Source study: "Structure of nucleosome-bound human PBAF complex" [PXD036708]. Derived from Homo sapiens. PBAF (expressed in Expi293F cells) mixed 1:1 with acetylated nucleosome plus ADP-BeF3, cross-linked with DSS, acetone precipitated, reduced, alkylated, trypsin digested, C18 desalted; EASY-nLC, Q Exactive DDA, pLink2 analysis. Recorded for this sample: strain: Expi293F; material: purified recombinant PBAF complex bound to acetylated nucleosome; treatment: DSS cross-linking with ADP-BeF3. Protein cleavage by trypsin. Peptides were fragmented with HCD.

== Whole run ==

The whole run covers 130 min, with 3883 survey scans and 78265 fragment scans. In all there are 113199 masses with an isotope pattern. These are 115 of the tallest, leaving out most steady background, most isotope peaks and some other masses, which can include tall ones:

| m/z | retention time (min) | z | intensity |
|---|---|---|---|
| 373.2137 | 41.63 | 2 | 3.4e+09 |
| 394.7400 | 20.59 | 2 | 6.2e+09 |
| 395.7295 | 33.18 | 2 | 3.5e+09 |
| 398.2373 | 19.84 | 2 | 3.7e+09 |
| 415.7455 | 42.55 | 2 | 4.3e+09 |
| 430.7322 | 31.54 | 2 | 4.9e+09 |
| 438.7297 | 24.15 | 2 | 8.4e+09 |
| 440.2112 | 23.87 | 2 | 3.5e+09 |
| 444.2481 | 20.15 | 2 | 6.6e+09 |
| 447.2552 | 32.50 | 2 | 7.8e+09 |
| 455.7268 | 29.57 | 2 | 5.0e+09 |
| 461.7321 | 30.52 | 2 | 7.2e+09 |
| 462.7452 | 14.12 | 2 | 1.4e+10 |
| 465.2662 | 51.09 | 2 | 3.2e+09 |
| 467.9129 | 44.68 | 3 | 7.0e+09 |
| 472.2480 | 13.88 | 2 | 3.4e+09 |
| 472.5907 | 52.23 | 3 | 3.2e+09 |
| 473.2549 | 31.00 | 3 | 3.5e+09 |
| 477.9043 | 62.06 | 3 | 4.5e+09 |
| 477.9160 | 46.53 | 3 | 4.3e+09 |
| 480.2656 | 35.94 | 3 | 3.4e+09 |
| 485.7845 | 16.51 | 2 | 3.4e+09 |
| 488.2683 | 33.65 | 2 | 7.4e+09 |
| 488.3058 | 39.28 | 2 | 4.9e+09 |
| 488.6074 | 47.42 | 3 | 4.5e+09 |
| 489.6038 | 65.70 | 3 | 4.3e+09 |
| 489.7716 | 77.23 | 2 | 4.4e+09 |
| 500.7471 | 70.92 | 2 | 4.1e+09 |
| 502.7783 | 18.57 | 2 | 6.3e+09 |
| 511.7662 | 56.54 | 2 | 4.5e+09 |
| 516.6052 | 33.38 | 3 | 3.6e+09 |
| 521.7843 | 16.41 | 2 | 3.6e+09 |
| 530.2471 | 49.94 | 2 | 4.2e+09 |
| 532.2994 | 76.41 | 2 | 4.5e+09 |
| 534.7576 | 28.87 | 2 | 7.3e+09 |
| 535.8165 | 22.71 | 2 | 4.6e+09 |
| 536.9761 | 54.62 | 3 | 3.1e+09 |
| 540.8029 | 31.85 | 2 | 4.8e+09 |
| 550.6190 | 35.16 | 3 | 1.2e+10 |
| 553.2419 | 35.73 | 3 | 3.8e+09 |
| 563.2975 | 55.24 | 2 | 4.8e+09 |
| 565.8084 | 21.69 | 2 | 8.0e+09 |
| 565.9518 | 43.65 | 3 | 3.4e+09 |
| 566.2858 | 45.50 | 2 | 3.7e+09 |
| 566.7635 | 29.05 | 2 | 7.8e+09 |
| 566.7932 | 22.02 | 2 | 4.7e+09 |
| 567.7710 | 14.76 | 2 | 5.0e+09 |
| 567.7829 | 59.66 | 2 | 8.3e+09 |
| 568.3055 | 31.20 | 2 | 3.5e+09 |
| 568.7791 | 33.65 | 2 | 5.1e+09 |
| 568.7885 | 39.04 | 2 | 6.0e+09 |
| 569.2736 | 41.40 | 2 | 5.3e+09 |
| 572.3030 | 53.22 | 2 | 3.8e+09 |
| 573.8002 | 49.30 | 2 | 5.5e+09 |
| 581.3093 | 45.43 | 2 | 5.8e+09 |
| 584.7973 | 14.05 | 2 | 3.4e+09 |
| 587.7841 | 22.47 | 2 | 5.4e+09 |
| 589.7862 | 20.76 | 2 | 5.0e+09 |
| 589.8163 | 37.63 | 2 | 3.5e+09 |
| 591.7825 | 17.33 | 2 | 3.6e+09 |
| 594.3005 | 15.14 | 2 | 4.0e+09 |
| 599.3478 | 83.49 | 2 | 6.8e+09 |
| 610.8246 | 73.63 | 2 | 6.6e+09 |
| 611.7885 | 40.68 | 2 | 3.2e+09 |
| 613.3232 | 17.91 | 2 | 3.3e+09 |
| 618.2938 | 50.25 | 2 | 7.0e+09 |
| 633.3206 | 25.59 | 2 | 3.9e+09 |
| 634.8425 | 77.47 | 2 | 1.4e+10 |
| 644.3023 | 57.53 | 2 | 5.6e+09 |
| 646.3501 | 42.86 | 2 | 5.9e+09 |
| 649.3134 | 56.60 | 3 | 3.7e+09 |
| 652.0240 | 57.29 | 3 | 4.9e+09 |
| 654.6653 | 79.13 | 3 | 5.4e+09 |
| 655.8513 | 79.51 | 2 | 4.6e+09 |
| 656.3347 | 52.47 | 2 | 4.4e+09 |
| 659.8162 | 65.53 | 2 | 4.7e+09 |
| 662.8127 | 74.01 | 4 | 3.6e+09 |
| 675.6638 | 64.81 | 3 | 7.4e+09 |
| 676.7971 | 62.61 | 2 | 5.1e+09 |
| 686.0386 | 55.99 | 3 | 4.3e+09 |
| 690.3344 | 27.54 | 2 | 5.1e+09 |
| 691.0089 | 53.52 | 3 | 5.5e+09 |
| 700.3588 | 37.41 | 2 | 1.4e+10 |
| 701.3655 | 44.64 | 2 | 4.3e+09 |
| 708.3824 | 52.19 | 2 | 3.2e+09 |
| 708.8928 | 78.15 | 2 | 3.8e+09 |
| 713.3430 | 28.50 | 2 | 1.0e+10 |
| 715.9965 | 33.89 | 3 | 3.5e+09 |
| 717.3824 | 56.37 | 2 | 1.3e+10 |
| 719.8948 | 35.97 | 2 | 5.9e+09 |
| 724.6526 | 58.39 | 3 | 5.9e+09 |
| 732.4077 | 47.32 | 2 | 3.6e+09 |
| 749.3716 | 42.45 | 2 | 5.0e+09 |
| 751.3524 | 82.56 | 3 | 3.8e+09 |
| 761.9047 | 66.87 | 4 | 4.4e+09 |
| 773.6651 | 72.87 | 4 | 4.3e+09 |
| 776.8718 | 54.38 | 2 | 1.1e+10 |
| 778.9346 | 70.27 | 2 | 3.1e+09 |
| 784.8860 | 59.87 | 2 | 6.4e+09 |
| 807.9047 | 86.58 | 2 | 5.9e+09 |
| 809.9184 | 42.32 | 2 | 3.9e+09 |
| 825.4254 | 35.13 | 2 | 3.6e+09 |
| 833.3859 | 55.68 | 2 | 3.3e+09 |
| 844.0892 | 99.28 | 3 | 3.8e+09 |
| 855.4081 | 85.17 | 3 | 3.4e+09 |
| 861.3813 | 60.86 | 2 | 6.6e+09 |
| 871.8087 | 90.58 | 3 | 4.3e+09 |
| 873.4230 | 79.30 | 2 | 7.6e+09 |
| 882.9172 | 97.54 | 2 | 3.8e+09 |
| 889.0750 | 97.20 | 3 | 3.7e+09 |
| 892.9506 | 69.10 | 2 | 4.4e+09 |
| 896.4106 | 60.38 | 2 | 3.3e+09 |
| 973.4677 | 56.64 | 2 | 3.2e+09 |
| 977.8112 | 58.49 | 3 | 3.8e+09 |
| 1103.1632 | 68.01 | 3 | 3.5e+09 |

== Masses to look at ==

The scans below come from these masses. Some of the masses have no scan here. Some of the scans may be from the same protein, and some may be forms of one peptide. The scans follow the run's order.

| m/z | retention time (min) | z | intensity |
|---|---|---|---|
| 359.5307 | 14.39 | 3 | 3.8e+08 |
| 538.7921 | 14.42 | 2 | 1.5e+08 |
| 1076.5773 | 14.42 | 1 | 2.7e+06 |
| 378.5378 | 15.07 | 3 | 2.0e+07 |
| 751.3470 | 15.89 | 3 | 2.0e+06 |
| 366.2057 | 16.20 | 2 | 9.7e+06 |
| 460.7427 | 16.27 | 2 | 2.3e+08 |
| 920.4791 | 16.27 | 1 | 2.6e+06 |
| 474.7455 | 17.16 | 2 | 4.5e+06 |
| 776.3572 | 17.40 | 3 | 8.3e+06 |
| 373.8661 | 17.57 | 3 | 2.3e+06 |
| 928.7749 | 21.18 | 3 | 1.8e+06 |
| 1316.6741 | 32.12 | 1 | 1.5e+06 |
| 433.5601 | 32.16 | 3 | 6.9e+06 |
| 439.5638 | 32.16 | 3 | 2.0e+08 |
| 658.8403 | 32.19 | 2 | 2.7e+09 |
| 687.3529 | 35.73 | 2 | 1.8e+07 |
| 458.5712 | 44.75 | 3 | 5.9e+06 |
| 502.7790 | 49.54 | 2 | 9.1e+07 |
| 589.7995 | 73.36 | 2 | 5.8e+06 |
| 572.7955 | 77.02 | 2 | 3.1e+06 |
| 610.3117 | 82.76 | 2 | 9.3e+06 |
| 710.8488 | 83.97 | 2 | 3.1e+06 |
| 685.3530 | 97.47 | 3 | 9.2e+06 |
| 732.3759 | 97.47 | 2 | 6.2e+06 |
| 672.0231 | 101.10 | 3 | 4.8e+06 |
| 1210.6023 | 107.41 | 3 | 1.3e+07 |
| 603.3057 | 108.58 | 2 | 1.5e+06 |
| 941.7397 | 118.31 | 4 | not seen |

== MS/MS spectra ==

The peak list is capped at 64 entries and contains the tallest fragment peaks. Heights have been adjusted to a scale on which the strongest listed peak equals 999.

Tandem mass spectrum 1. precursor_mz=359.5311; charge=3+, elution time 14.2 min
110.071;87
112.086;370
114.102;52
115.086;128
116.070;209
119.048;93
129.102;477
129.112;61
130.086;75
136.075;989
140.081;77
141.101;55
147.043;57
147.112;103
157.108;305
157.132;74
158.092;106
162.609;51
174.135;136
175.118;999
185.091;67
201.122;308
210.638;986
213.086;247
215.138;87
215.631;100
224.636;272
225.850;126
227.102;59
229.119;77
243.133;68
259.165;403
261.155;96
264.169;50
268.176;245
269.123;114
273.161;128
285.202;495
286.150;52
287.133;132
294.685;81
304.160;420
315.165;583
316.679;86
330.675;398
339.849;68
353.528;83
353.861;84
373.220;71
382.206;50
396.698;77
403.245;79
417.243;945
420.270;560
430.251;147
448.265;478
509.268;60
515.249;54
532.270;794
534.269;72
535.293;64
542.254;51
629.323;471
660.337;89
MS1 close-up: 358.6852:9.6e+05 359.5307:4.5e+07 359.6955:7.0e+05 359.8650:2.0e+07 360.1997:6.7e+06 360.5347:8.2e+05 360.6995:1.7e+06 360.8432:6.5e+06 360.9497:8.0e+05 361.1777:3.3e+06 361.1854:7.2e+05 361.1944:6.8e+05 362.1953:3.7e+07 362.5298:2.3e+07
Peptide call: RKYPDLER
Match probability: 0.99
Also possible: none
Explained peaks: 112.09 [imm R-NH3] | 129.11 [a1] | 136.08 [imm Y] | 157.11 [y1-H2O] | 158.09 [y1-NH3] | 175.12 [y1] | 185.09 [internal PD-CO] | 201.12 [internal DL-CO] | 213.09 [internal PD] | 215.14 [internal LE-CO] | 215.63 [b3-H2O^2] | 224.64 [b3^2] | 229.12 [internal DL] | 243.13 [internal LE] | 268.18 [b2-NH3] | 273.16 [b4^2] | 285.20 [b2] | 286.15 [y2-H2O] | 287.13 [y2-NH3] | 304.16 [y2] | 315.17 [y5^2] | 330.68 [b5^2] | 353.53 [precursor-H2O^3] | 353.86 [precursor-H2O^3 M+1] | 396.70 [y6^2] | 417.24 [y3] | 420.27 [a3] | 430.25 [b3-H2O] | 448.27 [b3] | 515.25 [y4-NH3] | 532.27 [y4] | 629.32 [y5] | 660.34 [b5]

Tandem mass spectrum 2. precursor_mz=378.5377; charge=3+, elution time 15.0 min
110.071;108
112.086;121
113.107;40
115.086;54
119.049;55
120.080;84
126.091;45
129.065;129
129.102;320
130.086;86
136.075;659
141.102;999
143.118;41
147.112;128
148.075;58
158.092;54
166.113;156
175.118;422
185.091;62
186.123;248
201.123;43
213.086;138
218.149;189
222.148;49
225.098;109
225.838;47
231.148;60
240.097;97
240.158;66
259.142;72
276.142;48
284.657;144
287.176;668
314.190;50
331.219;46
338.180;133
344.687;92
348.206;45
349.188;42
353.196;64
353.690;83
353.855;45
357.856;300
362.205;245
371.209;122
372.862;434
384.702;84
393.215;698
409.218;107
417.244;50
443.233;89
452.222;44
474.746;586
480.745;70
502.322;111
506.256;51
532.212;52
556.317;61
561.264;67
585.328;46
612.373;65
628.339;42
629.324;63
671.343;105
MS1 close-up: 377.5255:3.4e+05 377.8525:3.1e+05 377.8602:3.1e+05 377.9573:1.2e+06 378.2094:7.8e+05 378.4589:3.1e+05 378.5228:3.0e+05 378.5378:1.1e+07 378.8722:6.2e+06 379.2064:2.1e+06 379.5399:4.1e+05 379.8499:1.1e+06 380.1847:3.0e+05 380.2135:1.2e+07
Peptide call: K[Carbamidomethyl]YPDLERR
Match probability: 0.65
Also possible: [Carbamidomethyl]-KYPDLERR (confidence 0.25)
The site of the modification is ambiguous.
Explained peaks for the first candidate: 112.09 [imm R-NH3] | 136.08 [imm Y] | 158.09 [y1-NH3] | 166.11 [y2^2] | 175.12 [y1] | 185.09 [internal PD-CO] | 213.09 [internal PD] | 287.18 [y4^2] | 314.19 [y2-NH3] | 331.22 [y2] | 344.69 [y5^2] | 349.19 [b2] | 372.86 [precursor-NH3^3] | 384.70 [y6-NH3^2] | 393.22 [y6^2] | 443.23 [y3-NH3] | 474.75 [y7^2] | 556.32 [y4-NH3] | 561.26 [b4] | 671.34 [y5-NH3]

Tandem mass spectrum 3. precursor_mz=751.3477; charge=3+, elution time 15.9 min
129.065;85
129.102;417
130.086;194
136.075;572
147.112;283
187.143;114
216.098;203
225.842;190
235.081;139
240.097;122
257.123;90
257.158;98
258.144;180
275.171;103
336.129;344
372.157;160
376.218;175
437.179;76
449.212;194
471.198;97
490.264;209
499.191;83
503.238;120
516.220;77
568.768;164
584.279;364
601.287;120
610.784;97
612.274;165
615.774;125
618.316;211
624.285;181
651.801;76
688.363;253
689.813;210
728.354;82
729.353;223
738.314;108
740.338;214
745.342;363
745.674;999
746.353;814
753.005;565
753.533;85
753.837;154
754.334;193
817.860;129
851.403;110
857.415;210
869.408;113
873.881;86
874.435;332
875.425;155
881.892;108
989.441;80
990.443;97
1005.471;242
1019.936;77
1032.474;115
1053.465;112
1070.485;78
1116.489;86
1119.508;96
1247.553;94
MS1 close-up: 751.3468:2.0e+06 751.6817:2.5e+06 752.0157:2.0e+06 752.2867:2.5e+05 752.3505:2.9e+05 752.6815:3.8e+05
Peptide call: ITD[Dehydrated]HYKEYSQMQQQNTQK
Match probability: 0.45
Also possible: IT[Dehydrated]DHYKEYSQMQQQNTQK (confidence 0.40)
The site of the modification is ambiguous.
Explained peaks for the first candidate: 129.10 [y1-H2O] | 130.09 [y1-NH3] | 136.08 [imm Y] | 147.11 [y1] | 187.14 [a2] | 216.10 [internal SQ] | 235.08 [internal D[Dehydrated]H] | 257.12 [internal QQ] | 257.16 [y2-H2O] | 258.14 [y2-NH3] | 275.17 [y2] | 336.13 [internal TD[Dehydrated]H] | 376.22 [y3] | 449.21 [b4] | 490.26 [y4] | 499.19 [internal TD[Dehydrated]HY] | 503.24 [y8^2] | 516.22 [internal QMQQ] | 584.28 [a5] | 601.29 [y5-NH3] | 610.78 [y10^2] | 612.27 [b5] | 615.77 [b10-NH3^2] | 618.32 [y5] | 624.29 [b10^2] | 689.81 [b11^2] | 729.35 [y6-NH3] | 745.34 [precursor-H2O^3] | 745.67 [precursor-NH3^3] | 753.84 [b12^2] | 754.33 [b12^2 M+1] | 817.86 [b13^2] | 851.40 [b7-H2O] | 857.42 [y7-NH3] | 869.41 [b7] | 874.44 [y7] | 881.89 [b14^2] | 989.44 [b16^2] | 1005.47 [y8] | 1032.47 [b8] | 1053.47 [b17^2] | 1116.49 [y9-NH3] | 1119.51 [b9] | 1247.55 [b10]

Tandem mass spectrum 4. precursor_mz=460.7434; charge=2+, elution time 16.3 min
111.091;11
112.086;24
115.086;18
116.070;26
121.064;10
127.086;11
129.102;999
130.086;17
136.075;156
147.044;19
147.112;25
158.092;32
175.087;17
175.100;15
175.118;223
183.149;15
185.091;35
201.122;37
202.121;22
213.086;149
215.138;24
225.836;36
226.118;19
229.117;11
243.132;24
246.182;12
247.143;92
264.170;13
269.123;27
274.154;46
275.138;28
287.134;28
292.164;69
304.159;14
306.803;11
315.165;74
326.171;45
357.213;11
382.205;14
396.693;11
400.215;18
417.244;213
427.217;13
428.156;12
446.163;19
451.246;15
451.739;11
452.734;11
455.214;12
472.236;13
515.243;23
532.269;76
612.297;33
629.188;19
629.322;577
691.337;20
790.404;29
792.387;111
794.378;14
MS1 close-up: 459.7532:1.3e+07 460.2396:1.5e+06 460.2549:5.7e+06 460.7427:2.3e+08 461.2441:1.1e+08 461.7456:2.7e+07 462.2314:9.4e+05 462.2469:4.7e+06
Against scan 1, this peptide measures about 156.10 Da lighter. Shared peaks include that scan's y1, y2, y3, y4, y5, y5^2 and y6^2. Moved by the same mass: that scan's b3 to 292.16 (b2 here).
Peptide call: KYPDLER
Match probability: 0.99
Also possible: none
Explained peaks: 112.09 [imm R-NH3] | 136.08 [imm Y] | 158.09 [y1-NH3] | 175.12 [y1] | 185.09 [internal PD-CO] | 201.12 [internal DL-CO] | 213.09 [internal PD] | 215.14 [internal LE-CO] | 229.12 [internal DL] | 243.13 [internal LE] | 264.17 [a2] | 274.15 [b2-H2O] | 275.14 [b2-NH3] | 287.13 [y2-NH3] | 292.16 [b2] | 304.16 [y2] | 315.17 [y5^2] | 326.17 [internal PDL] | 396.69 [y6^2] | 400.22 [y3-NH3] | 417.24 [y3] | 451.74 [precursor-H2O^2] | 455.21 [internal PDLE] | 515.24 [y4-NH3] | 532.27 [y4] | 612.30 [y5-NH3] | 629.32 [y5] | 792.39 [y6]

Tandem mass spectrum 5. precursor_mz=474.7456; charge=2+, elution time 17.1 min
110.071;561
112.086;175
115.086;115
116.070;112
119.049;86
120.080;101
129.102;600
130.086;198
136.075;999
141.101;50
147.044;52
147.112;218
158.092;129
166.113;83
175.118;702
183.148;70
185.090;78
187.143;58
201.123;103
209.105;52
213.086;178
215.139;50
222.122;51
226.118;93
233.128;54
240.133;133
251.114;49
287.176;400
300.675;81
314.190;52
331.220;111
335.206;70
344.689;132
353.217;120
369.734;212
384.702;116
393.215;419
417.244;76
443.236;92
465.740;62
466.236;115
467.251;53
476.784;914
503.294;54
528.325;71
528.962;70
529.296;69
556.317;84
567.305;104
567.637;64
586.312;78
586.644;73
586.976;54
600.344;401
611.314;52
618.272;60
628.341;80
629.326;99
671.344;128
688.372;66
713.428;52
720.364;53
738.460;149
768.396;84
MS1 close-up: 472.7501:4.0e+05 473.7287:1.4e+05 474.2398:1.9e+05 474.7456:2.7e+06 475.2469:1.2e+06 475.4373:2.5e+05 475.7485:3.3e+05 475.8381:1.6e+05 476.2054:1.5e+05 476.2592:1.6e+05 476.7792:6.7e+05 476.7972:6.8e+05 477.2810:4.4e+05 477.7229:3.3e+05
Peptide call: YPDLERR
Match probability: 0.99
Also possible: none
Explained peaks: 112.09 [imm R-NH3] | 136.08 [imm Y] | 158.09 [y1-NH3] | 175.12 [y1] | 233.13 [a2] | 287.18 [y4^2] | 314.19 [y2-NH3] | 331.22 [y2] | 344.69 [y5^2] | 384.70 [y6-NH3^2] | 393.22 [y6^2] | 443.24 [y3-NH3] | 465.74 [precursor-H2O^2] | 466.24 [precursor-NH3^2] | 556.32 [y4-NH3] | 611.31 [internal PDLER] | 618.27 [b5] | 671.34 [y5-NH3] | 688.37 [y5] | 768.40 [y6-NH3]

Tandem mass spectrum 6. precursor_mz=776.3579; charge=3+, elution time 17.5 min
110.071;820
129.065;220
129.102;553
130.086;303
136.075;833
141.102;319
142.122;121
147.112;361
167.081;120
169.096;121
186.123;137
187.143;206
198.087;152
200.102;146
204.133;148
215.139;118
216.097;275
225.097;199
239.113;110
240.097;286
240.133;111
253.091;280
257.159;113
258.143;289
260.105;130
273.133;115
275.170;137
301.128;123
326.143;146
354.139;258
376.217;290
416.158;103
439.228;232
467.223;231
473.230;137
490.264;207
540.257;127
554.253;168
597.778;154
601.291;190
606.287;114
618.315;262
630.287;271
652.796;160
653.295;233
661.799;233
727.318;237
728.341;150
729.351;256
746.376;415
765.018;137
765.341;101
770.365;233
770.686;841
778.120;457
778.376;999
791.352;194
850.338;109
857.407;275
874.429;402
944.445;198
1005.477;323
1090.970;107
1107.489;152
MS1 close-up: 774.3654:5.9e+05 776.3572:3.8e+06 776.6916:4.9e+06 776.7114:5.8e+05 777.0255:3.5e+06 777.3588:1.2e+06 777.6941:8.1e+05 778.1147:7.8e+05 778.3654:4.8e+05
Peptide call: ITDHYK[Carbamidomethyl]EYSQMQQQNTQK
Match probability: 0.55
Also possible: ITDHYKE[Carbamidomethyl]YSQMQQQNTQK (confidence 0.20); none of these (confidence 0.25)
The site of the modification is ambiguous.
Explained peaks for the first candidate: 110.07 [imm H] | 129.10 [y1-H2O] | 130.09 [y1-NH3] | 136.08 [imm Y] | 147.11 [y1] | 187.14 [a2] | 198.09 [internal SQ-H2O] | 215.14 [b2] | 216.10 [internal SQ] | 225.10 [internal DH-CO] | 253.09 [internal DH] | 257.16 [y2-H2O] | 258.14 [y2-NH3] | 260.11 [internal QM] | 273.13 [internal HY-CO] | 275.17 [y2] | 301.13 [internal HY] | 354.14 [internal TDH] | 376.22 [y3] | 416.16 [internal DHY] | 439.23 [a4] | 467.22 [b4] | 473.23 [y4-NH3] | 490.26 [y4] | 554.25 [b8^2] | 597.78 [b9^2] | 601.29 [y5-NH3] | 618.32 [y5] | 630.29 [b5] | 652.80 [b10-H2O^2] | 653.30 [b10-NH3^2] | 661.80 [b10^2] | 727.32 [b11^2] | 729.35 [y6-NH3] | 746.38 [y6] | 770.37 [precursor-H2O^3] | 770.69 [precursor-NH3^3] | 791.35 [b12^2] | 857.41 [y7-NH3] | 874.43 [y7] | 944.45 [b7] | 1005.48 [y8] | 1090.97 [b17^2] | 1107.49 [b8]

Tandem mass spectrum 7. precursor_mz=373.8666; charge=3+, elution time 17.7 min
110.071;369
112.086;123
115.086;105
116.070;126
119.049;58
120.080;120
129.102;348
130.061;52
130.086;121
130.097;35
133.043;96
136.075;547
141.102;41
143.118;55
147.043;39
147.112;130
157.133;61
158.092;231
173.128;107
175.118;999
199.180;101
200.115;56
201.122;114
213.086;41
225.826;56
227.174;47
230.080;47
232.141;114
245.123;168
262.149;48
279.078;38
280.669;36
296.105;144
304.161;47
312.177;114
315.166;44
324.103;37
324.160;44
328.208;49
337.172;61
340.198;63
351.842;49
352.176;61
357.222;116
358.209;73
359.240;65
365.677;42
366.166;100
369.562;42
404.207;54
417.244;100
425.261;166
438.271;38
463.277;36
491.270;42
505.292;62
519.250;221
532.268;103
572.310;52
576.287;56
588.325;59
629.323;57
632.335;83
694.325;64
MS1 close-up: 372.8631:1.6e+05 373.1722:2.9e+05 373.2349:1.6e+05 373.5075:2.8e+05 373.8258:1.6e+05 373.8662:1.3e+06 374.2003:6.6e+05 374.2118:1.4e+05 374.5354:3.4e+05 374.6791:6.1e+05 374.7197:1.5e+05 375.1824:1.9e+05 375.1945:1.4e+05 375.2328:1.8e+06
Relative to scan 1, this peptide measures about 43.01 Da heavier. The peaks in common include scan 1's y1, y2, y3, y4, y5 and y5^2. Moved by the same mass, divided by the ion's charge: scan 1's b2 to 328.21, b3 to 491.27, b5^2 to 352.18.
Peptide call: [Carbamyl]-RKYPDLER
Match probability: 0.55
Also possible: RK[Carbamyl]YPDLER (confidence 0.20); none of these (confidence 0.25)
The site of the modification is ambiguous.
Explained peaks for the first candidate: 112.09 [imm R-NH3] | 136.08 [imm Y] | 158.09 [y1-NH3] | 175.12 [y1] | 200.12 [b1] | 304.16 [y2] | 315.17 [y5^2] | 328.21 [b2] | 352.18 [b5^2] | 417.24 [y3] | 463.28 [a3] | 491.27 [b3] | 532.27 [y4] | 588.33 [b4] | 629.32 [y5]

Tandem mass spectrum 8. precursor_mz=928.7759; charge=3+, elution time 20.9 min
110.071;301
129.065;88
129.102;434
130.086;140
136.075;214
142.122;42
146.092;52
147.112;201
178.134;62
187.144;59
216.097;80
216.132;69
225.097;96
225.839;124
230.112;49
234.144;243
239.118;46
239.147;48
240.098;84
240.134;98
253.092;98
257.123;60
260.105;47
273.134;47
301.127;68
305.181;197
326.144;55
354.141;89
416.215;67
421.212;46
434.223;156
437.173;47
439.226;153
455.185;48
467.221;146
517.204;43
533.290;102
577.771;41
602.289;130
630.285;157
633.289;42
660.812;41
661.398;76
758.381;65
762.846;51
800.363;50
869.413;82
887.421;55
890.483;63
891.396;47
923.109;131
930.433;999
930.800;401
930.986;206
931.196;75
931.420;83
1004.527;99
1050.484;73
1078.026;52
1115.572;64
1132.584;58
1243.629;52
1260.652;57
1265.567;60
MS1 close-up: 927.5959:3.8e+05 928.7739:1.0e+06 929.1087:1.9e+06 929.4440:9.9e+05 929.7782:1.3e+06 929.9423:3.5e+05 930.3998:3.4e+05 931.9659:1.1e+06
Peptide call: ITDHYKEYSQMQQQNTQKVEASK
Match probability: 0.99
Also possible: none
Explained peaks: 110.07 [imm H] | 129.10 [y1-H2O] | 130.09 [y1-NH3] | 136.08 [imm Y] | 147.11 [y1] | 187.14 [a2] | 216.10 [internal SQ] | 216.13 [y2-H2O] | 225.10 [internal DH-CO] | 230.11 [internal TQ] | 234.14 [y2] | 253.09 [internal DH] | 257.12 [internal QQ] | 260.11 [internal QM] | 273.13 [internal HY-CO] | 301.13 [internal HY] | 305.18 [y3] | 354.14 [internal TDH] | 416.22 [y4-H2O] | 434.22 [y4] | 439.23 [a4] | 467.22 [b4] | 517.20 [internal TDHY] | 533.29 [y5] | 602.29 [a5] | 630.29 [b5] | 633.29 [b10^2] | 661.40 [y6] | 758.38 [b6] | 762.85 [b12^2] | 869.41 [b7-H2O] | 887.42 [b7] | 890.48 [y8] | 923.11 [precursor-NH3^3] | 1004.53 [y9] | 1050.48 [b8] | 1078.03 [y18^2] | 1115.57 [y10-NH3] | 1132.58 [y10] | 1243.63 [y11-NH3] | 1260.65 [y11] | 1265.57 [b10]

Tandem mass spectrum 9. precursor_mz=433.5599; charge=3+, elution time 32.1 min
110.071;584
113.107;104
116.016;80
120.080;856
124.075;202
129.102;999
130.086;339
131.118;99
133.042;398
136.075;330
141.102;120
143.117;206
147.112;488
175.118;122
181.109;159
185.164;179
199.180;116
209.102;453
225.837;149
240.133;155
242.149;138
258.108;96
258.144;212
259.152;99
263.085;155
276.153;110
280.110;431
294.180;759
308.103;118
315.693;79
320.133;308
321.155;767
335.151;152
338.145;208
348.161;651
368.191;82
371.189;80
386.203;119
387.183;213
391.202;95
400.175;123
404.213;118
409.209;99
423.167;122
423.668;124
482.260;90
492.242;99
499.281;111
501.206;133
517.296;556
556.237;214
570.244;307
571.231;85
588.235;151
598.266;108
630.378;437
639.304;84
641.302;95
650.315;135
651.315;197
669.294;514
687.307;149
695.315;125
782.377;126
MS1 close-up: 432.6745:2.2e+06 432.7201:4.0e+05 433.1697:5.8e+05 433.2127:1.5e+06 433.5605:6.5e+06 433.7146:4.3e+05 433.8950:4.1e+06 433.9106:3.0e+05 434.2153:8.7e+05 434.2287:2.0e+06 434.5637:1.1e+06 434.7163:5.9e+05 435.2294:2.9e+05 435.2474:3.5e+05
Peptide call: HAEYS[Dehydrated]VILQEK
Match probability: 0.65
Also possible: none of these (confidence 0.35)
Explained peaks: 110.07 [imm H] | 129.10 [y1-H2O] | 130.09 [y1-NH3] | 136.08 [imm Y] | 147.11 [y1] | 181.11 [a2] | 209.10 [b2] | 258.14 [y2-H2O] | 259.15 [y4^2] | 276.15 [y2] | 315.69 [y5^2] | 320.13 [b3-H2O] | 335.15 [b6^2] | 338.15 [b3] | 371.19 [internal LQE] | 386.20 [y3-H2O] | 387.18 [y3-NH3] | 404.21 [y3] | 499.28 [y4-H2O] | 501.21 [b4] | 517.30 [y4] | 630.38 [y5] | 641.30 [a6] | 669.29 [b6] | 782.38 [b7]

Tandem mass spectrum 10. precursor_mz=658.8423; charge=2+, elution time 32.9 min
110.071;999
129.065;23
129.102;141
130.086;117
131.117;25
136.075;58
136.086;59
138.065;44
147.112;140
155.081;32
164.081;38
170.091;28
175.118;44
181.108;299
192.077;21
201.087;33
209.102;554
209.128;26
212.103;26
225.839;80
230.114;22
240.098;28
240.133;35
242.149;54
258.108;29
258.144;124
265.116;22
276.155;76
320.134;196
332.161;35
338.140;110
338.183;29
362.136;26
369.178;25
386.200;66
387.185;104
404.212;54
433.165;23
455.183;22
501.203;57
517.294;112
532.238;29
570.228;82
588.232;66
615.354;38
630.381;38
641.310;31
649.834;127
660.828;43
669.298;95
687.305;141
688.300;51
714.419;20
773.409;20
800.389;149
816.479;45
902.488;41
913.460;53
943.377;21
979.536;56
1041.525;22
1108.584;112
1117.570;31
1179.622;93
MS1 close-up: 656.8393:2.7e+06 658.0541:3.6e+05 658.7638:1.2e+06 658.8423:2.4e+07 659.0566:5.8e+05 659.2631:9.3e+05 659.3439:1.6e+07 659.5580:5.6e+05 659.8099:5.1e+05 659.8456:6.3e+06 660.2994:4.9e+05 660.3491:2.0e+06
Peptide call: HAEYSVILQEK
Match probability: 0.99
Also possible: none
Explained peaks: 110.07 [imm H] | 129.10 [y1-H2O] | 130.09 [y1-NH3] | 136.08 [imm Y] | 147.11 [y1] | 181.11 [a2] | 201.09 [internal AE] | 209.10 [b2] | 230.11 [internal QE-CO] | 240.10 [internal QE-H2O] | 242.15 [internal LQ] | 258.11 [internal QE] | 258.14 [y2-H2O] | 276.16 [y2] | 320.13 [b3-H2O] | 338.14 [b3] | 386.20 [y3-H2O] | 387.19 [y3-NH3] | 404.21 [y3] | 501.20 [b4] | 517.29 [y4] | 570.23 [b5-H2O] | 588.23 [b5] | 630.38 [y5] | 649.83 [precursor-H2O^2] | 669.30 [b6-H2O] | 687.31 [b6] | 800.39 [b7] | 816.48 [y7] | 913.46 [b8] | 979.54 [y8] | 1041.53 [b9] | 1108.58 [y9] | 1179.62 [y10]

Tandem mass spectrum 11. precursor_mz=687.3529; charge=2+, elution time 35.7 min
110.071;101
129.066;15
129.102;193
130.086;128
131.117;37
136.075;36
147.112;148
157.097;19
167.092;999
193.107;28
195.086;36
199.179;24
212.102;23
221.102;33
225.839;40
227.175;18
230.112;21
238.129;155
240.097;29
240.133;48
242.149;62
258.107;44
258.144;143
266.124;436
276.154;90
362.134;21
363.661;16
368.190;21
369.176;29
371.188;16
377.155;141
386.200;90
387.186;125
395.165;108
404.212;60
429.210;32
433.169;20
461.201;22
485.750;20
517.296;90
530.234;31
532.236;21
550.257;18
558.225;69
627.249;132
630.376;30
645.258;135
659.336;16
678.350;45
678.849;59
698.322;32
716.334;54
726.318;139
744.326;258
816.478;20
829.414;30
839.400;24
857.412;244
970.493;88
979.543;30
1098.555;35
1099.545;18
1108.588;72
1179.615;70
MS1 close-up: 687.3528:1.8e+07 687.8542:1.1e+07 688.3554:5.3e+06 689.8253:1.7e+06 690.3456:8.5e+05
Peptide call: [Carbamidomethyl]-HAEYSVILQEK
Match probability: 0.50
Also possible: H[Carbamidomethyl]AEYSVILQEK (confidence 0.40)
The site of the modification is ambiguous.
Explained peaks for the first candidate: 110.07 [imm H] | 129.10 [y1-H2O] | 130.09 [y1-NH3] | 136.08 [imm Y] | 147.11 [y1] | 167.09 [a1] | 195.09 [b1] | 199.18 [internal IL-CO] | 227.18 [internal IL] | 230.11 [internal QE-CO] | 238.13 [a2] | 240.10 [internal QE-H2O] | 242.15 [internal LQ] | 258.11 [internal QE] | 258.14 [y2-H2O] | 266.12 [b2] | 276.15 [y2] | 363.66 [b6-H2O^2] | 371.19 [internal LQE] | 377.16 [b3-H2O] | 386.20 [y3-H2O] | 387.19 [y3-NH3] | 395.17 [b3] | 404.21 [y3] | 429.21 [b7^2] | 485.75 [b8^2] | 517.30 [y4] | 530.23 [a4] | 558.23 [b4] | 627.25 [b5-H2O] | 630.38 [y5] | 645.26 [b5] | 678.35 [precursor-H2O^2] | 678.85 [precursor-H2O^2 M+1] | 716.33 [a6] | 726.32 [b6-H2O] | 744.33 [b6] | 816.48 [y7] | 829.41 [a7] | 839.40 [b7-H2O] | 857.41 [b7] | 970.49 [b8] | 979.54 [y8] | 1098.56 [b9] | 1108.59 [y9] | 1179.62 [y10]

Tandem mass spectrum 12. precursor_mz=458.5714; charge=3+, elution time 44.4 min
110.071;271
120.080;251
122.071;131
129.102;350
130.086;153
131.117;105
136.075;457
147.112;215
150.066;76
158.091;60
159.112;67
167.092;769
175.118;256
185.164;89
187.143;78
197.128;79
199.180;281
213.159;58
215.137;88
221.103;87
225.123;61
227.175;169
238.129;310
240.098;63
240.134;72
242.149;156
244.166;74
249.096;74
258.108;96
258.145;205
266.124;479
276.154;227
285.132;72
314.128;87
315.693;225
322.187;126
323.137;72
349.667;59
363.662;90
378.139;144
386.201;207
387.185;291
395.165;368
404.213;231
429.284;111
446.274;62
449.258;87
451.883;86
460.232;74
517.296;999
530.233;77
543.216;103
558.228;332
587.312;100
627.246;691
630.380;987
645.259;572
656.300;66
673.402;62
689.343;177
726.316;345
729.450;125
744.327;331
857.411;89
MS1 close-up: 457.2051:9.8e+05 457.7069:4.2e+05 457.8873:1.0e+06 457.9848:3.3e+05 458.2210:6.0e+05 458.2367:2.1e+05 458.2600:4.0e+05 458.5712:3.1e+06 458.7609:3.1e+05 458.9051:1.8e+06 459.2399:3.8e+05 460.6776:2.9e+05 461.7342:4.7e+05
Peptide call: [Carbamidomethyl]-HAEYSVILQEK
Match probability: 0.40
Also possible: H[Carbamidomethyl]AEYSVILQEK (confidence 0.30); none of these (confidence 0.30)
The site of the modification is ambiguous.
Explained peaks for the first candidate: 110.07 [imm H] | 129.10 [y1-H2O] | 130.09 [y1-NH3] | 136.08 [imm Y] | 147.11 [y1] | 167.09 [a1] | 185.16 [internal VI-CO] | 199.18 [internal IL-CO] | 213.16 [internal VI] | 227.18 [internal IL] | 238.13 [a2] | 240.10 [internal QE-H2O] | 242.15 [internal LQ] | 258.11 [internal QE] | 258.15 [y2-H2O] | 266.12 [b2] | 276.15 [y2] | 314.13 [b5-H2O^2] | 315.69 [y5^2] | 323.14 [b5^2] | 363.66 [b6-H2O^2] | 386.20 [y3-H2O] | 387.19 [y3-NH3] | 395.17 [b3] | 404.21 [y3] | 517.30 [y4] | 530.23 [a4] | 558.23 [b4] | 627.25 [b5-H2O] | 630.38 [y5] | 645.26 [b5] | 726.32 [b6-H2O] | 729.45 [y6] | 744.33 [b6] | 857.41 [b7]

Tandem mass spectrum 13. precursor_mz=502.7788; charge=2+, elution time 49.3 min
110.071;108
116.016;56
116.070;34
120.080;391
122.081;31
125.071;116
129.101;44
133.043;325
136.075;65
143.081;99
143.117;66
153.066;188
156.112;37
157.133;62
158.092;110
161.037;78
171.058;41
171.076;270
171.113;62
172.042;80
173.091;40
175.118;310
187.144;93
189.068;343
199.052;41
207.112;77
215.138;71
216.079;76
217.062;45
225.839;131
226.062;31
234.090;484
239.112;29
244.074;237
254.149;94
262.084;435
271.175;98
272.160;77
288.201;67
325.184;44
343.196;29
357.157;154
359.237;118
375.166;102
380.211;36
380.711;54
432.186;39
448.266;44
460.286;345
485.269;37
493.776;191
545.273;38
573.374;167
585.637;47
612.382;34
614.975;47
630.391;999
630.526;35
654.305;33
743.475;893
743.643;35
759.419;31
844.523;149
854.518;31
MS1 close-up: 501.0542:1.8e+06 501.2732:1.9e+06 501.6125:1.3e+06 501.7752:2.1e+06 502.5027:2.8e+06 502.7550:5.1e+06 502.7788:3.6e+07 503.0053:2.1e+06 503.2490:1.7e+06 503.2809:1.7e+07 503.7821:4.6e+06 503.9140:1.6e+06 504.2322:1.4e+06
Peptide call: C[Carbamidomethyl]TLGLTALR
Match probability: 0.99
Also possible: none
Explained peaks: 133.04 [a1] | 143.12 [internal LG-CO] | 158.09 [y1-NH3] | 171.11 [internal LG] | 173.09 [internal TA] | 175.12 [y1] | 187.14 [internal TL-CO] | 215.14 [internal TL] | 234.09 [a2] | 244.07 [b2-H2O] | 254.15 [internal TLG-H2O] | 262.08 [b2] | 271.18 [y2-NH3] | 272.16 [internal TLG] | 288.20 [y2] | 343.20 [internal GLTA] | 357.16 [b3-H2O] | 359.24 [y3] | 375.17 [b3] | 432.19 [b4] | 460.29 [y4] | 493.78 [precursor-H2O^2] | 545.27 [b5] | 573.37 [y5] | 612.38 [y6-H2O] | 630.39 [y6] | 743.48 [y7] | 844.52 [y8]

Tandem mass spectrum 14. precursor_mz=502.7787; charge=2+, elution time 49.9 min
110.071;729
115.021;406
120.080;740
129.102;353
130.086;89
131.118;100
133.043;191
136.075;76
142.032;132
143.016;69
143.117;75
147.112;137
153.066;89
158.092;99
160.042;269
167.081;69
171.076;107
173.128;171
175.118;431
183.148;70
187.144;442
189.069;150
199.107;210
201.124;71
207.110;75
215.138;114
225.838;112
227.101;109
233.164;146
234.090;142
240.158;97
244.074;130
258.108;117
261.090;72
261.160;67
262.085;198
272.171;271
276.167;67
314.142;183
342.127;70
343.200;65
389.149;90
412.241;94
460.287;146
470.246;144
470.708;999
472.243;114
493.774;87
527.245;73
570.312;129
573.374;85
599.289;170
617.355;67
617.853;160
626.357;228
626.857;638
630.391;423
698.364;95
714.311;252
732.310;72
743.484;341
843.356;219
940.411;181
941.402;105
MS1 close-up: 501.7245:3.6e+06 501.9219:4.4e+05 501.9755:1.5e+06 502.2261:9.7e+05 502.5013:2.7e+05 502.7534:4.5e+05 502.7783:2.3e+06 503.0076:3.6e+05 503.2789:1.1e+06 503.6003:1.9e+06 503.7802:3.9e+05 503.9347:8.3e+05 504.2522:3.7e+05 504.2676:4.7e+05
The same precursor as scan 13. The peaks in common include that scan's b2, y1, y4, y5, y6 and y7.
Peptide call: C[Carbamidomethyl]TLGLTALR
Match probability: 0.99
Also possible: none
Explained peaks: 133.04 [a1] | 158.09 [y1-NH3] | 175.12 [y1] | 234.09 [a2] | 244.07 [b2-H2O] | 262.09 [b2] | 460.29 [y4] | 493.77 [precursor-H2O^2] | 573.37 [y5] | 630.39 [y6] | 743.48 [y7]

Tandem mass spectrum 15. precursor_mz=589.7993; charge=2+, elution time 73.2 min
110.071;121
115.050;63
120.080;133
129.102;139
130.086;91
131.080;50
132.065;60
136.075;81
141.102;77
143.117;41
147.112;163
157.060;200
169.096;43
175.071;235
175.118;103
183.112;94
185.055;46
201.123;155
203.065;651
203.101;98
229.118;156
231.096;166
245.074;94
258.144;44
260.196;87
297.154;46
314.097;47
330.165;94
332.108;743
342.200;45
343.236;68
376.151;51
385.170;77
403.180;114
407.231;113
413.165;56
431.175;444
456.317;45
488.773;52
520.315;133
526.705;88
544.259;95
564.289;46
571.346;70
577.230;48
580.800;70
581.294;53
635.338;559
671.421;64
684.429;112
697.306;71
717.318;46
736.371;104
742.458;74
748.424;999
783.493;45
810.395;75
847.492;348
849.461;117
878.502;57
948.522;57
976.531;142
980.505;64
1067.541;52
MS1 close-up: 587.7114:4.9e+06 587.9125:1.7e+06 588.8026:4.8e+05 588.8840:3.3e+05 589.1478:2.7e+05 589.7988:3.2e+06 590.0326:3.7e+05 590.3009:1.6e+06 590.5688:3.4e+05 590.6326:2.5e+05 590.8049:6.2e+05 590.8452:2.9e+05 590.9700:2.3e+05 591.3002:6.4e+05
Peptide call: SDEVIDLM[Oxidation]IK
Match probability: 0.99
Also possible: none
Explained peaks: 129.10 [y1-H2O] | 130.09 [y1-NH3] | 147.11 [y1] | 175.07 [a2] | 185.06 [b2-H2O] | 201.12 [internal EV-CO] | 203.07 [b2] | 229.12 [internal EV] | 245.07 [internal DE] | 260.20 [y2] | 314.10 [b3-H2O] | 332.11 [b3] | 342.20 [internal EVI] | 376.15 [internal DLM[Oxidation]] | 403.18 [a4] | 407.23 [y3] | 413.17 [b4-H2O] | 431.18 [b4] | 456.32 [y4-CH4SO] | 488.77 [y8^2] | 520.32 [y4] | 544.26 [b5] | 571.35 [y5-CH4SO] | 580.80 [precursor-H2O^2] | 635.34 [y5] | 684.43 [y6-CH4SO] | 748.42 [y6] | 783.49 [y7-CH4SO] | 847.49 [y7] | 976.53 [y8]

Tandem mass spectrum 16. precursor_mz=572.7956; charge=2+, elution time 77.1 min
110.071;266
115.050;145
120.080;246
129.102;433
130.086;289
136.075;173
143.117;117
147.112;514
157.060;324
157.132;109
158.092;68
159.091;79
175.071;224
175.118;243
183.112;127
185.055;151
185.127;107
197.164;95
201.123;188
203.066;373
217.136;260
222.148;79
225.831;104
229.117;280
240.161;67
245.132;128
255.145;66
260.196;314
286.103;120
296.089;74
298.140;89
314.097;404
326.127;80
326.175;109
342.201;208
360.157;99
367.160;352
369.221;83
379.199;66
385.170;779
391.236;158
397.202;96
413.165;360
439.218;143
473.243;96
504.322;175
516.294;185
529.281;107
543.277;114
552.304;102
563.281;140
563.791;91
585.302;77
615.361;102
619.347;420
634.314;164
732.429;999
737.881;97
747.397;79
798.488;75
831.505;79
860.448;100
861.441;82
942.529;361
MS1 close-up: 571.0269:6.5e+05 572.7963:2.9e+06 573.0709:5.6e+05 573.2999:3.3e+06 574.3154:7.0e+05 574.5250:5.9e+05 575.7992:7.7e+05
Against scan 15, this peptide measures about 34.01 Da lighter. Shared peaks include that scan's b2, y1 and y2. Moved by the same mass: scan 15's y8 to 942.53.
Peptide call: SDE[Dehydrated]VIDLMIK
Match probability: 0.85
Also possible: none of these (confidence 0.15)
Explained peaks: 129.10 [y1-H2O] | 130.09 [y1-NH3] | 147.11 [y1] | 175.07 [a2] | 185.06 [b2-H2O] | 201.12 [internal ID-CO] | 203.07 [b2] | 217.14 [internal LM-CO] | 229.12 [internal ID] | 245.13 [internal LM] | 260.20 [y2] | 286.10 [a3] | 296.09 [b3-H2O] | 314.10 [b3] | 342.20 [internal IDL] | 360.16 [internal DLM] | 385.17 [a4] | 391.24 [y3] | 413.17 [b4] | 439.22 [internal DE[Dehydrated]VI] | 473.24 [internal IDLM] | 504.32 [y4] | 529.28 [y9^2] | 563.79 [precursor-H2O^2] | 619.35 [y5] | 732.43 [y6] | 831.51 [y7] | 942.53 [y8]

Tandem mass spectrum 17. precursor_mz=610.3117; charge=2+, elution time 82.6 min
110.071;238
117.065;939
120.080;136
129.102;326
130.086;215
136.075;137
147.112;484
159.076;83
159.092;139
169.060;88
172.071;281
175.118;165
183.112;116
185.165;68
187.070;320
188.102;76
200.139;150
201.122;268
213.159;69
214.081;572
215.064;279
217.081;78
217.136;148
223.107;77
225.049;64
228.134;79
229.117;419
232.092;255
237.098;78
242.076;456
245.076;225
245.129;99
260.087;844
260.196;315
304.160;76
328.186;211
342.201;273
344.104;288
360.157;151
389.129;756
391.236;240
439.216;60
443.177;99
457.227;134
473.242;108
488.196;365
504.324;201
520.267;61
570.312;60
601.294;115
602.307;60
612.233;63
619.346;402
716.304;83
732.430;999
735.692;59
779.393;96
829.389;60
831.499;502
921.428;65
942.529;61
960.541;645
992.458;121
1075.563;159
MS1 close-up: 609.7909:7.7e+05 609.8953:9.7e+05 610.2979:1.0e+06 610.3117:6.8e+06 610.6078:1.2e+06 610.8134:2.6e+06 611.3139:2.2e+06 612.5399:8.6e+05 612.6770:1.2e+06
Against scan 16, this peptide measures about 75.03 Da heavier. Recurring here: that scan's y1, y2, y3, y4, y5, y6 and y7. Moved by the same mass: scan 16's b3 to 389.13, b4 to 488.20.
Peptide call: [Carbamidomethyl]-SDEVIDLMIK
Match probability: 0.90
Also possible: none
Explained peaks: 117.07 [a1] | 129.10 [y1-H2O] | 130.09 [y1-NH3] | 147.11 [y1] | 185.17 [internal VI-CO] | 201.12 [internal EV-CO] | 213.16 [internal VI] | 217.08 [internal DE-CO] | 217.14 [internal LM-CO] | 229.12 [internal EV] | 232.09 [a2] | 242.08 [b2-H2O] | 245.08 [internal DE] | 245.13 [internal LM] | 260.09 [b2] | 260.20 [y2] | 328.19 [internal VID] | 342.20 [internal EVI] | 360.16 [internal DLM] | 389.13 [b3] | 391.24 [y3] | 457.23 [internal DEVI] | 473.24 [internal IDLM] | 488.20 [b4] | 504.32 [y4] | 619.35 [y5] | 716.30 [b6] | 732.43 [y6] | 829.39 [b7] | 831.50 [y7] | 942.53 [y8-H2O] | 960.54 [y8] | 1075.56 [y9]

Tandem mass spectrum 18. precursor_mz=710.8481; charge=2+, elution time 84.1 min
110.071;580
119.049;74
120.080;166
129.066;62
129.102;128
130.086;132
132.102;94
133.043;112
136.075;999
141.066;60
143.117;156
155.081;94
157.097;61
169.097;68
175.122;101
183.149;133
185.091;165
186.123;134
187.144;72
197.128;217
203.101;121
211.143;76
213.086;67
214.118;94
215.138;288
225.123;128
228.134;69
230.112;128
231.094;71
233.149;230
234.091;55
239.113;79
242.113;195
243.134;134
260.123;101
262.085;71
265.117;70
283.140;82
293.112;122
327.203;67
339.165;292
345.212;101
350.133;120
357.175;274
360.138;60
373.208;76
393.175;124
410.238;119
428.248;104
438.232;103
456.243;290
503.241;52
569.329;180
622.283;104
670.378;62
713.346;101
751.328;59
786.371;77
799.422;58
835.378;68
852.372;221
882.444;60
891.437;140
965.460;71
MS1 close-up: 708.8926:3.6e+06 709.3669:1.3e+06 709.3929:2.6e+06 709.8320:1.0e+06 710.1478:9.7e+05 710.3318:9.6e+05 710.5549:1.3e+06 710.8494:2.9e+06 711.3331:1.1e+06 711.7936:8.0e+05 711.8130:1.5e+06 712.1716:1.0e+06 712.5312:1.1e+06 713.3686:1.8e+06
Peptide call: ELNVITETQC[Carbamidomethyl]TL
Match probability: 0.99
Also possible: none
Explained peaks: 132.10 [y1] | 133.04 [imm C(cam)] | 215.14 [a2] | 225.12 [b2-H2O] | 233.15 [y2] | 243.13 [b2] | 327.20 [internal LNV] | 339.17 [b3-H2O] | 357.18 [b3] | 393.18 [y3] | 428.25 [a4] | 438.23 [b4-H2O] | 456.24 [b4] | 569.33 [b5] | 622.28 [y5] | 670.38 [b6] | 751.33 [y6] | 799.42 [b7] | 852.37 [y7] | 882.44 [b8-H2O] | 965.46 [y8]

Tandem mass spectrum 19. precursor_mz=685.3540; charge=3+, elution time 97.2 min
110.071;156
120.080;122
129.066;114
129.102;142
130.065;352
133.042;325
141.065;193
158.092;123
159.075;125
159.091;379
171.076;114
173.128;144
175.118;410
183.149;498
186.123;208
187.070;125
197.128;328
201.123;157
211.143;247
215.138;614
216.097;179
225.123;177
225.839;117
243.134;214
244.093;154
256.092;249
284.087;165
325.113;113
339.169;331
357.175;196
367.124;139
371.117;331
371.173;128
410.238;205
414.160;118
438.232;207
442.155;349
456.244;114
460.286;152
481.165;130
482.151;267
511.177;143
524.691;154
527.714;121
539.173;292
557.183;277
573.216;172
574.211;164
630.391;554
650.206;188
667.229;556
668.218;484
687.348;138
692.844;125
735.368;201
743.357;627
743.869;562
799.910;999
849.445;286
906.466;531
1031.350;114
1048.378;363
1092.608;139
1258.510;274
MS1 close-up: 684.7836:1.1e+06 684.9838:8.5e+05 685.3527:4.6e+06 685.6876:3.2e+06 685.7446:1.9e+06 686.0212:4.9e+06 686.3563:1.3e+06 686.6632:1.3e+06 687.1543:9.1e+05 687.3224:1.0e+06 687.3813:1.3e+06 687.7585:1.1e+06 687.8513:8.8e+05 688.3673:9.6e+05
Peptide call: ELNVITETQC[Carbamidomethyl]TLGLTALR with a sodium ion in place of a proton (+21.982 Da) (unlocalised)
Match probability: 0.40
Also possible: none of these (confidence 0.60)
Explained peaks: 133.04 [imm C(cam)] | 158.09 [y1-NH3] | 175.12 [y1] | 215.14 [a2] | 225.12 [b2-H2O] | 243.13 [b2] | 339.17 [b3-H2O] | 357.18 [b3] | 438.23 [b4-H2O] | 456.24 [b4] | 460.29 [y4] | 630.39 [y6] | 692.84 [y12^2] | 799.91 [y14^2] | 849.45 [y15^2] | 906.47 [y16^2]

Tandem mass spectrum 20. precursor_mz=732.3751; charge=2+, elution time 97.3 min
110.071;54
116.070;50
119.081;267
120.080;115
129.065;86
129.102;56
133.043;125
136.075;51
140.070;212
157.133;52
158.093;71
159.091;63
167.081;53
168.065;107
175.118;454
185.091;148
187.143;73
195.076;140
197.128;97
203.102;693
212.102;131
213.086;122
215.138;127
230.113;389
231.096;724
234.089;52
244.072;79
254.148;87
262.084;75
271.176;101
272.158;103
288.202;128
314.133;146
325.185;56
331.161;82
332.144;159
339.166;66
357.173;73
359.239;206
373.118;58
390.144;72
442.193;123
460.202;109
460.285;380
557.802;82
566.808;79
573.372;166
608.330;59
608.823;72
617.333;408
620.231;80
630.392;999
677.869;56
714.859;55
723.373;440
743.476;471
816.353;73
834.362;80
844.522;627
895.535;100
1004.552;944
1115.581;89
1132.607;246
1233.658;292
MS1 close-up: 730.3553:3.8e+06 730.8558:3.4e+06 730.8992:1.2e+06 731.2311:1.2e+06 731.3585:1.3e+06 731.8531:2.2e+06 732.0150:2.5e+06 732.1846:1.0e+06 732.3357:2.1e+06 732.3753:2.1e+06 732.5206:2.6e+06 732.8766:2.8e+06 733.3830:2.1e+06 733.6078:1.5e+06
Against scan 13, the neutral mass is about 459.19 Da heavier. The peaks in common include that scan's y1, y2, y3, y4, y5, y6, y7 and y8. Shifted by that mass: scan 13's b3 to 834.36 (b7 here).
Peptide call: TETQC[Carbamidomethyl]TLGLTALR
Match probability: 0.99
Also possible: none
Explained peaks: 133.04 [imm C(cam)] | 158.09 [y1-NH3] | 175.12 [y1] | 187.14 [internal TL-CO] | 197.13 [internal TL-H2O] | 203.10 [a2] | 212.10 [internal TQ-H2O] | 213.09 [b2-H2O] | 215.14 [internal TL] | 230.11 [internal TQ] | 231.10 [b2] | 234.09 [internal C[Carbamidomethyl]T-CO] | 244.07 [internal C[Carbamidomethyl]T-H2O] | 254.15 [internal TLG-H2O] | 262.08 [internal C[Carbamidomethyl]T] | 271.18 [y2-NH3] | 272.16 [internal TLG] | 288.20 [y2] | 314.13 [b3-H2O] | 332.14 [b3] | 359.24 [y3] | 390.14 [internal TQC[Carbamidomethyl]] | 442.19 [b4-H2O] | 460.20 [b4] | 460.29 [y4] | 557.80 [y10-H2O^2] | 566.81 [y10^2] | 573.37 [y5] | 608.33 [y11-H2O^2] | 608.82 [y11-NH3^2] | 617.33 [y11^2] | 620.23 [b5] | 630.39 [y6] | 723.37 [precursor-H2O^2] | 743.48 [y7] | 816.35 [b7-H2O] | 834.36 [b7] | 844.52 [y8] | 1004.55 [y9] | 1115.58 [y10-NH3] | 1132.61 [y10] | 1233.66 [y11]

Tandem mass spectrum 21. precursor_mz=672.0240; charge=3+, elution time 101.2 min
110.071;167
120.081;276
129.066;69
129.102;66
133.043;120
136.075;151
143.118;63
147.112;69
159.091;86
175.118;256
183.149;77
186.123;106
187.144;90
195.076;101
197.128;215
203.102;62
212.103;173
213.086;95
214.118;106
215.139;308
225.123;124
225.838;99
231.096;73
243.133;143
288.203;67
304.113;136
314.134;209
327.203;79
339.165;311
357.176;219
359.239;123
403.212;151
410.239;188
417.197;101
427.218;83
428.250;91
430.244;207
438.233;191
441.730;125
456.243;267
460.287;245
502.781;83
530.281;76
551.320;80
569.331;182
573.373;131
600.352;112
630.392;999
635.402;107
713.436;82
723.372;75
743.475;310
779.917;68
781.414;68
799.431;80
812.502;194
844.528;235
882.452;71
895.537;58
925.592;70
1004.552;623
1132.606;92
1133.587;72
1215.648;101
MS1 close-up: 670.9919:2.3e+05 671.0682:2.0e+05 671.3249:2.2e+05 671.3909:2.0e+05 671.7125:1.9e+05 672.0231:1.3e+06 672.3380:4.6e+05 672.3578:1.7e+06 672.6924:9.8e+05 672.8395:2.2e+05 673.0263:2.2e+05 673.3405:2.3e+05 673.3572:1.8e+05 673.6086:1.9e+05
Compared with scan 20, the neutral mass is about 550.31 Da heavier. Recurring here: that scan's y3, y4, y5, y6, y7, y8, y9 and y10. Moved by the same mass: that scan's b3 to 882.45 (b8 here).
Peptide call: ELNVITET[Dehydrated]QC[Carbamidomethyl]TLGLTALR
Match probability: 0.80
Also possible: ELNVIT[Dehydrated]ETQC[Carbamidomethyl]TLGLTALR (confidence 0.05); none of these (confidence 0.15)
The site of the modification is ambiguous.
Explained peaks for the first candidate: 133.04 [imm C(cam)] | 175.12 [y1] | 186.12 [internal NV-CO] | 195.08 [internal ET[Dehydrated]-H2O] | 203.10 [internal TE-CO] | 212.10 [internal T[Dehydrated]Q] | 213.09 [internal ET[Dehydrated]] | 214.12 [internal NV] | 215.14 [a2] | 225.12 [b2-H2O] | 231.10 [internal TE] | 243.13 [b2] | 288.20 [y2] | 314.13 [internal TET[Dehydrated]] | 327.20 [internal LNV] | 339.17 [b3-H2O] | 357.18 [b3] | 359.24 [y3] | 427.22 [internal ITET[Dehydrated]] | 428.25 [a4] | 438.23 [b4-H2O] | 456.24 [b4] | 460.29 [y4] | 502.78 [y9^2] | 551.32 [b5-H2O] | 569.33 [b5] | 573.37 [y5] | 630.39 [y6] | 723.37 [y13^2] | 743.48 [y7] | 779.92 [y14^2] | 781.41 [b7-H2O] | 844.53 [y8] | 882.45 [b8] | 1004.55 [y9] | 1132.61 [y10] | 1215.65 [y11]

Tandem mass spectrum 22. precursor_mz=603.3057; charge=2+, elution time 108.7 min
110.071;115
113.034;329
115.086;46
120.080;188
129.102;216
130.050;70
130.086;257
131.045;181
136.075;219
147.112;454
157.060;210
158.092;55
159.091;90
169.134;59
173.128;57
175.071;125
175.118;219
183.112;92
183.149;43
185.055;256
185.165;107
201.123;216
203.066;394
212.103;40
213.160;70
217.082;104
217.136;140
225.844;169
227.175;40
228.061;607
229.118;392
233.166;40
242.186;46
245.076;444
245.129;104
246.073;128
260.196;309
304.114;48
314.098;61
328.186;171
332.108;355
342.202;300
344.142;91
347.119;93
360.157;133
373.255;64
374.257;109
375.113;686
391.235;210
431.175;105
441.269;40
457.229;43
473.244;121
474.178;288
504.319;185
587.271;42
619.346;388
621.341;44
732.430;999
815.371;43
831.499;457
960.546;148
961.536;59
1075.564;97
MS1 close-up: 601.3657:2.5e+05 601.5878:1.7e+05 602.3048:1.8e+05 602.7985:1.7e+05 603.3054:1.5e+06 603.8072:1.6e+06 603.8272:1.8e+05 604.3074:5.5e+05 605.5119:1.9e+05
Against scan 17, the neutral mass is about 14.01 Da lighter. The peaks in common include that scan's y2, y3, y4, y5, y6, y7, y8 and y9. Shifted by that mass: scan 17's b2 to 246.07, b3 to 375.11, b4 to 474.18, b7 to 815.37.
Peptide call: [Carbamyl]-SDEVIDLMIK
Match probability: 0.90
Also possible: none
Explained peaks: 129.10 [y1-H2O] | 130.09 [y1-NH3] | 131.05 [b1] | 147.11 [y1] | 185.17 [internal VI-CO] | 201.12 [internal EV-CO] | 213.16 [internal VI] | 217.08 [internal DE-CO] | 217.14 [internal LM-CO] | 228.06 [b2-H2O] | 229.12 [internal EV] | 242.19 [y2-H2O] | 245.08 [internal DE] | 245.13 [internal LM] | 246.07 [b2] | 260.20 [y2] | 328.19 [internal VID] | 342.20 [internal EVI] | 344.14 [internal DEV] | 347.12 [a3] | 360.16 [internal DLM] | 375.11 [b3] | 391.24 [y3] | 441.27 [internal VIDL] | 457.23 [internal DEVI] | 473.24 [internal IDLM] | 474.18 [b4] | 504.32 [y4] | 587.27 [b5] | 619.35 [y5] | 732.43 [y6] | 815.37 [b7] | 831.50 [y7] | 960.55 [y8] | 1075.56 [y9]

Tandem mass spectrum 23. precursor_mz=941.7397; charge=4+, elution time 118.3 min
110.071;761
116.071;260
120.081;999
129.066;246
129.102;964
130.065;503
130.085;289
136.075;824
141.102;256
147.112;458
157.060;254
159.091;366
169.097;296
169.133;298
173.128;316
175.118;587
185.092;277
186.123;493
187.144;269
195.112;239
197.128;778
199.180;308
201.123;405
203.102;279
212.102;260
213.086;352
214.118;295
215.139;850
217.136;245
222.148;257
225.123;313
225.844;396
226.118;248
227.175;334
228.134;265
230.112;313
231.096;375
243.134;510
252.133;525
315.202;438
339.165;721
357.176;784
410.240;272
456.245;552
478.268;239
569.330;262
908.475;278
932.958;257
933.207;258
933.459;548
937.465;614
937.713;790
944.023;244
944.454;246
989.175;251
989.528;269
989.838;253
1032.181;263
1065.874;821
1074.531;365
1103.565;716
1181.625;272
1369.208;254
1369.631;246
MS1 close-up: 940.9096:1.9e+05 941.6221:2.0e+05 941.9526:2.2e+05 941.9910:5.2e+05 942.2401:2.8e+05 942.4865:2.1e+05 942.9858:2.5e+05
Against scan 18, this peptide measures about 2343.25 Da heavier. Recurring here: scan 18's b2, b3, b4 and b5.
Peptide call: ELNVITETQC[Carbamidomethyl]TLGLTALRSDEVIDLMIKEYPAK
Match probability: 0.90
Also possible: none
Explained peaks: 129.10 [y1-H2O] | 130.09 [y1-NH3] | 136.08 [imm Y] | 147.11 [y1] | 201.12 [y2-NH3] | 215.14 [a2] | 225.12 [b2-H2O] | 243.13 [b2] | 315.20 [y3] | 339.17 [b3-H2O] | 357.18 [b3] | 456.25 [b4] | 478.27 [y4] | 569.33 [b5] | 989.18 [y26^3] | 1032.18 [y27^3] | 1065.87 [y28^3] | 1103.57 [y29^3] | 1181.63 [y21^2]

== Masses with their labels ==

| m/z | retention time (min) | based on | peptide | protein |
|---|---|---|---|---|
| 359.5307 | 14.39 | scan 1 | RKYPDLER | PHF10 |
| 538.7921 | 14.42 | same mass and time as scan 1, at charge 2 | RKYPDLER | PHF10 |
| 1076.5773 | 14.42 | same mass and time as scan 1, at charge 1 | RKYPDLER | PHF10 |
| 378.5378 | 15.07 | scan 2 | K[Carbamidomethyl]YPDLERR (site uncertain) | PHF10 |
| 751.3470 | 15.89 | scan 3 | ITD[Dehydrated]HYKEYSQMQQQNTQK (site uncertain) | PHF10 |
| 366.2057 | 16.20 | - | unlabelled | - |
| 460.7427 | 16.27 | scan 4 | KYPDLER | PHF10 |
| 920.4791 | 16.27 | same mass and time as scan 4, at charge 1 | KYPDLER | PHF10 |
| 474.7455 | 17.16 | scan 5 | YPDLERR | PHF10 |
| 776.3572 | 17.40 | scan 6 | ITDHYK[Carbamidomethyl]EYSQMQQQNTQK (uncertain) | PHF10, if the peptide is right |
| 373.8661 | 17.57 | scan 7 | [Carbamyl]-RKYPDLER (uncertain) | PHF10, if the peptide is right |
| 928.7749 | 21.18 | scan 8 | ITDHYKEYSQMQQQNTQKVEASK | PHF10 |
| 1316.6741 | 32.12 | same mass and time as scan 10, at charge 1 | HAEYSVILQEK | PHF10 |
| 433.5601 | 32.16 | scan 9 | HAEYS[Dehydrated]VILQEK (uncertain) | PHF10, if the peptide is right |
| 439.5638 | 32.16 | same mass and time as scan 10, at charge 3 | HAEYSVILQEK | PHF10 |
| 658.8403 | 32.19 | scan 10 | HAEYSVILQEK | PHF10 |
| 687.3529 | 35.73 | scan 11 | [Carbamidomethyl]-HAEYSVILQEK (site uncertain) | PHF10 |
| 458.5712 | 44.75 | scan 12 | [Carbamidomethyl]-HAEYSVILQEK (only a guess) | PHF10, if the peptide is right |
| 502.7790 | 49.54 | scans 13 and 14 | C[Carbamidomethyl]TLGLTALR | PHF10 |
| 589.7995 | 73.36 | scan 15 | SDEVIDLM[Oxidation]IK | PHF10 |
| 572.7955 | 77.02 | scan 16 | SDE[Dehydrated]VIDLMIK | PHF10 |
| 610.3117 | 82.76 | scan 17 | [Carbamidomethyl]-SDEVIDLMIK | PHF10 |
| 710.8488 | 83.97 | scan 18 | ELNVITETQC[Carbamidomethyl]TL | PHF10 |
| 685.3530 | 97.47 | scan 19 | ELNVITETQC[Carbamidomethyl]TLGLTALR, carrying a sodium ion in place of a proton (+21.982 Da) at an undetermined site (only a guess) | PHF10, if the peptide is right |
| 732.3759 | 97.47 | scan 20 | TETQC[Carbamidomethyl]TLGLTALR | PHF10 |
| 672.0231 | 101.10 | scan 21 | ELNVITET[Dehydrated]QC[Carbamidomethyl]TLGLTALR (site uncertain) | PHF10 |
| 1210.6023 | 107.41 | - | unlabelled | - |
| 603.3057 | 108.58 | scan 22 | [Carbamyl]-SDEVIDLMIK | PHF10 |
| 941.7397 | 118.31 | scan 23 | ELNVITETQC[Carbamidomethyl]TLGLTALRSDEVIDLMIKEYPAK | PHF10 |

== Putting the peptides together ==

- Scans 1, 2, 3, 4, 5, 8, 10, 11, 13, 14, 15, 16, 17, 18, 20, 21, 22 and 23: 13 peptides of PHD finger protein 10 (PHF10, Q8WUB8). These scans cover residues 105-113, 125-168 and 173-195 of its 498 residues. Scans 6, 7, 9, 12 and 19 may belong here too.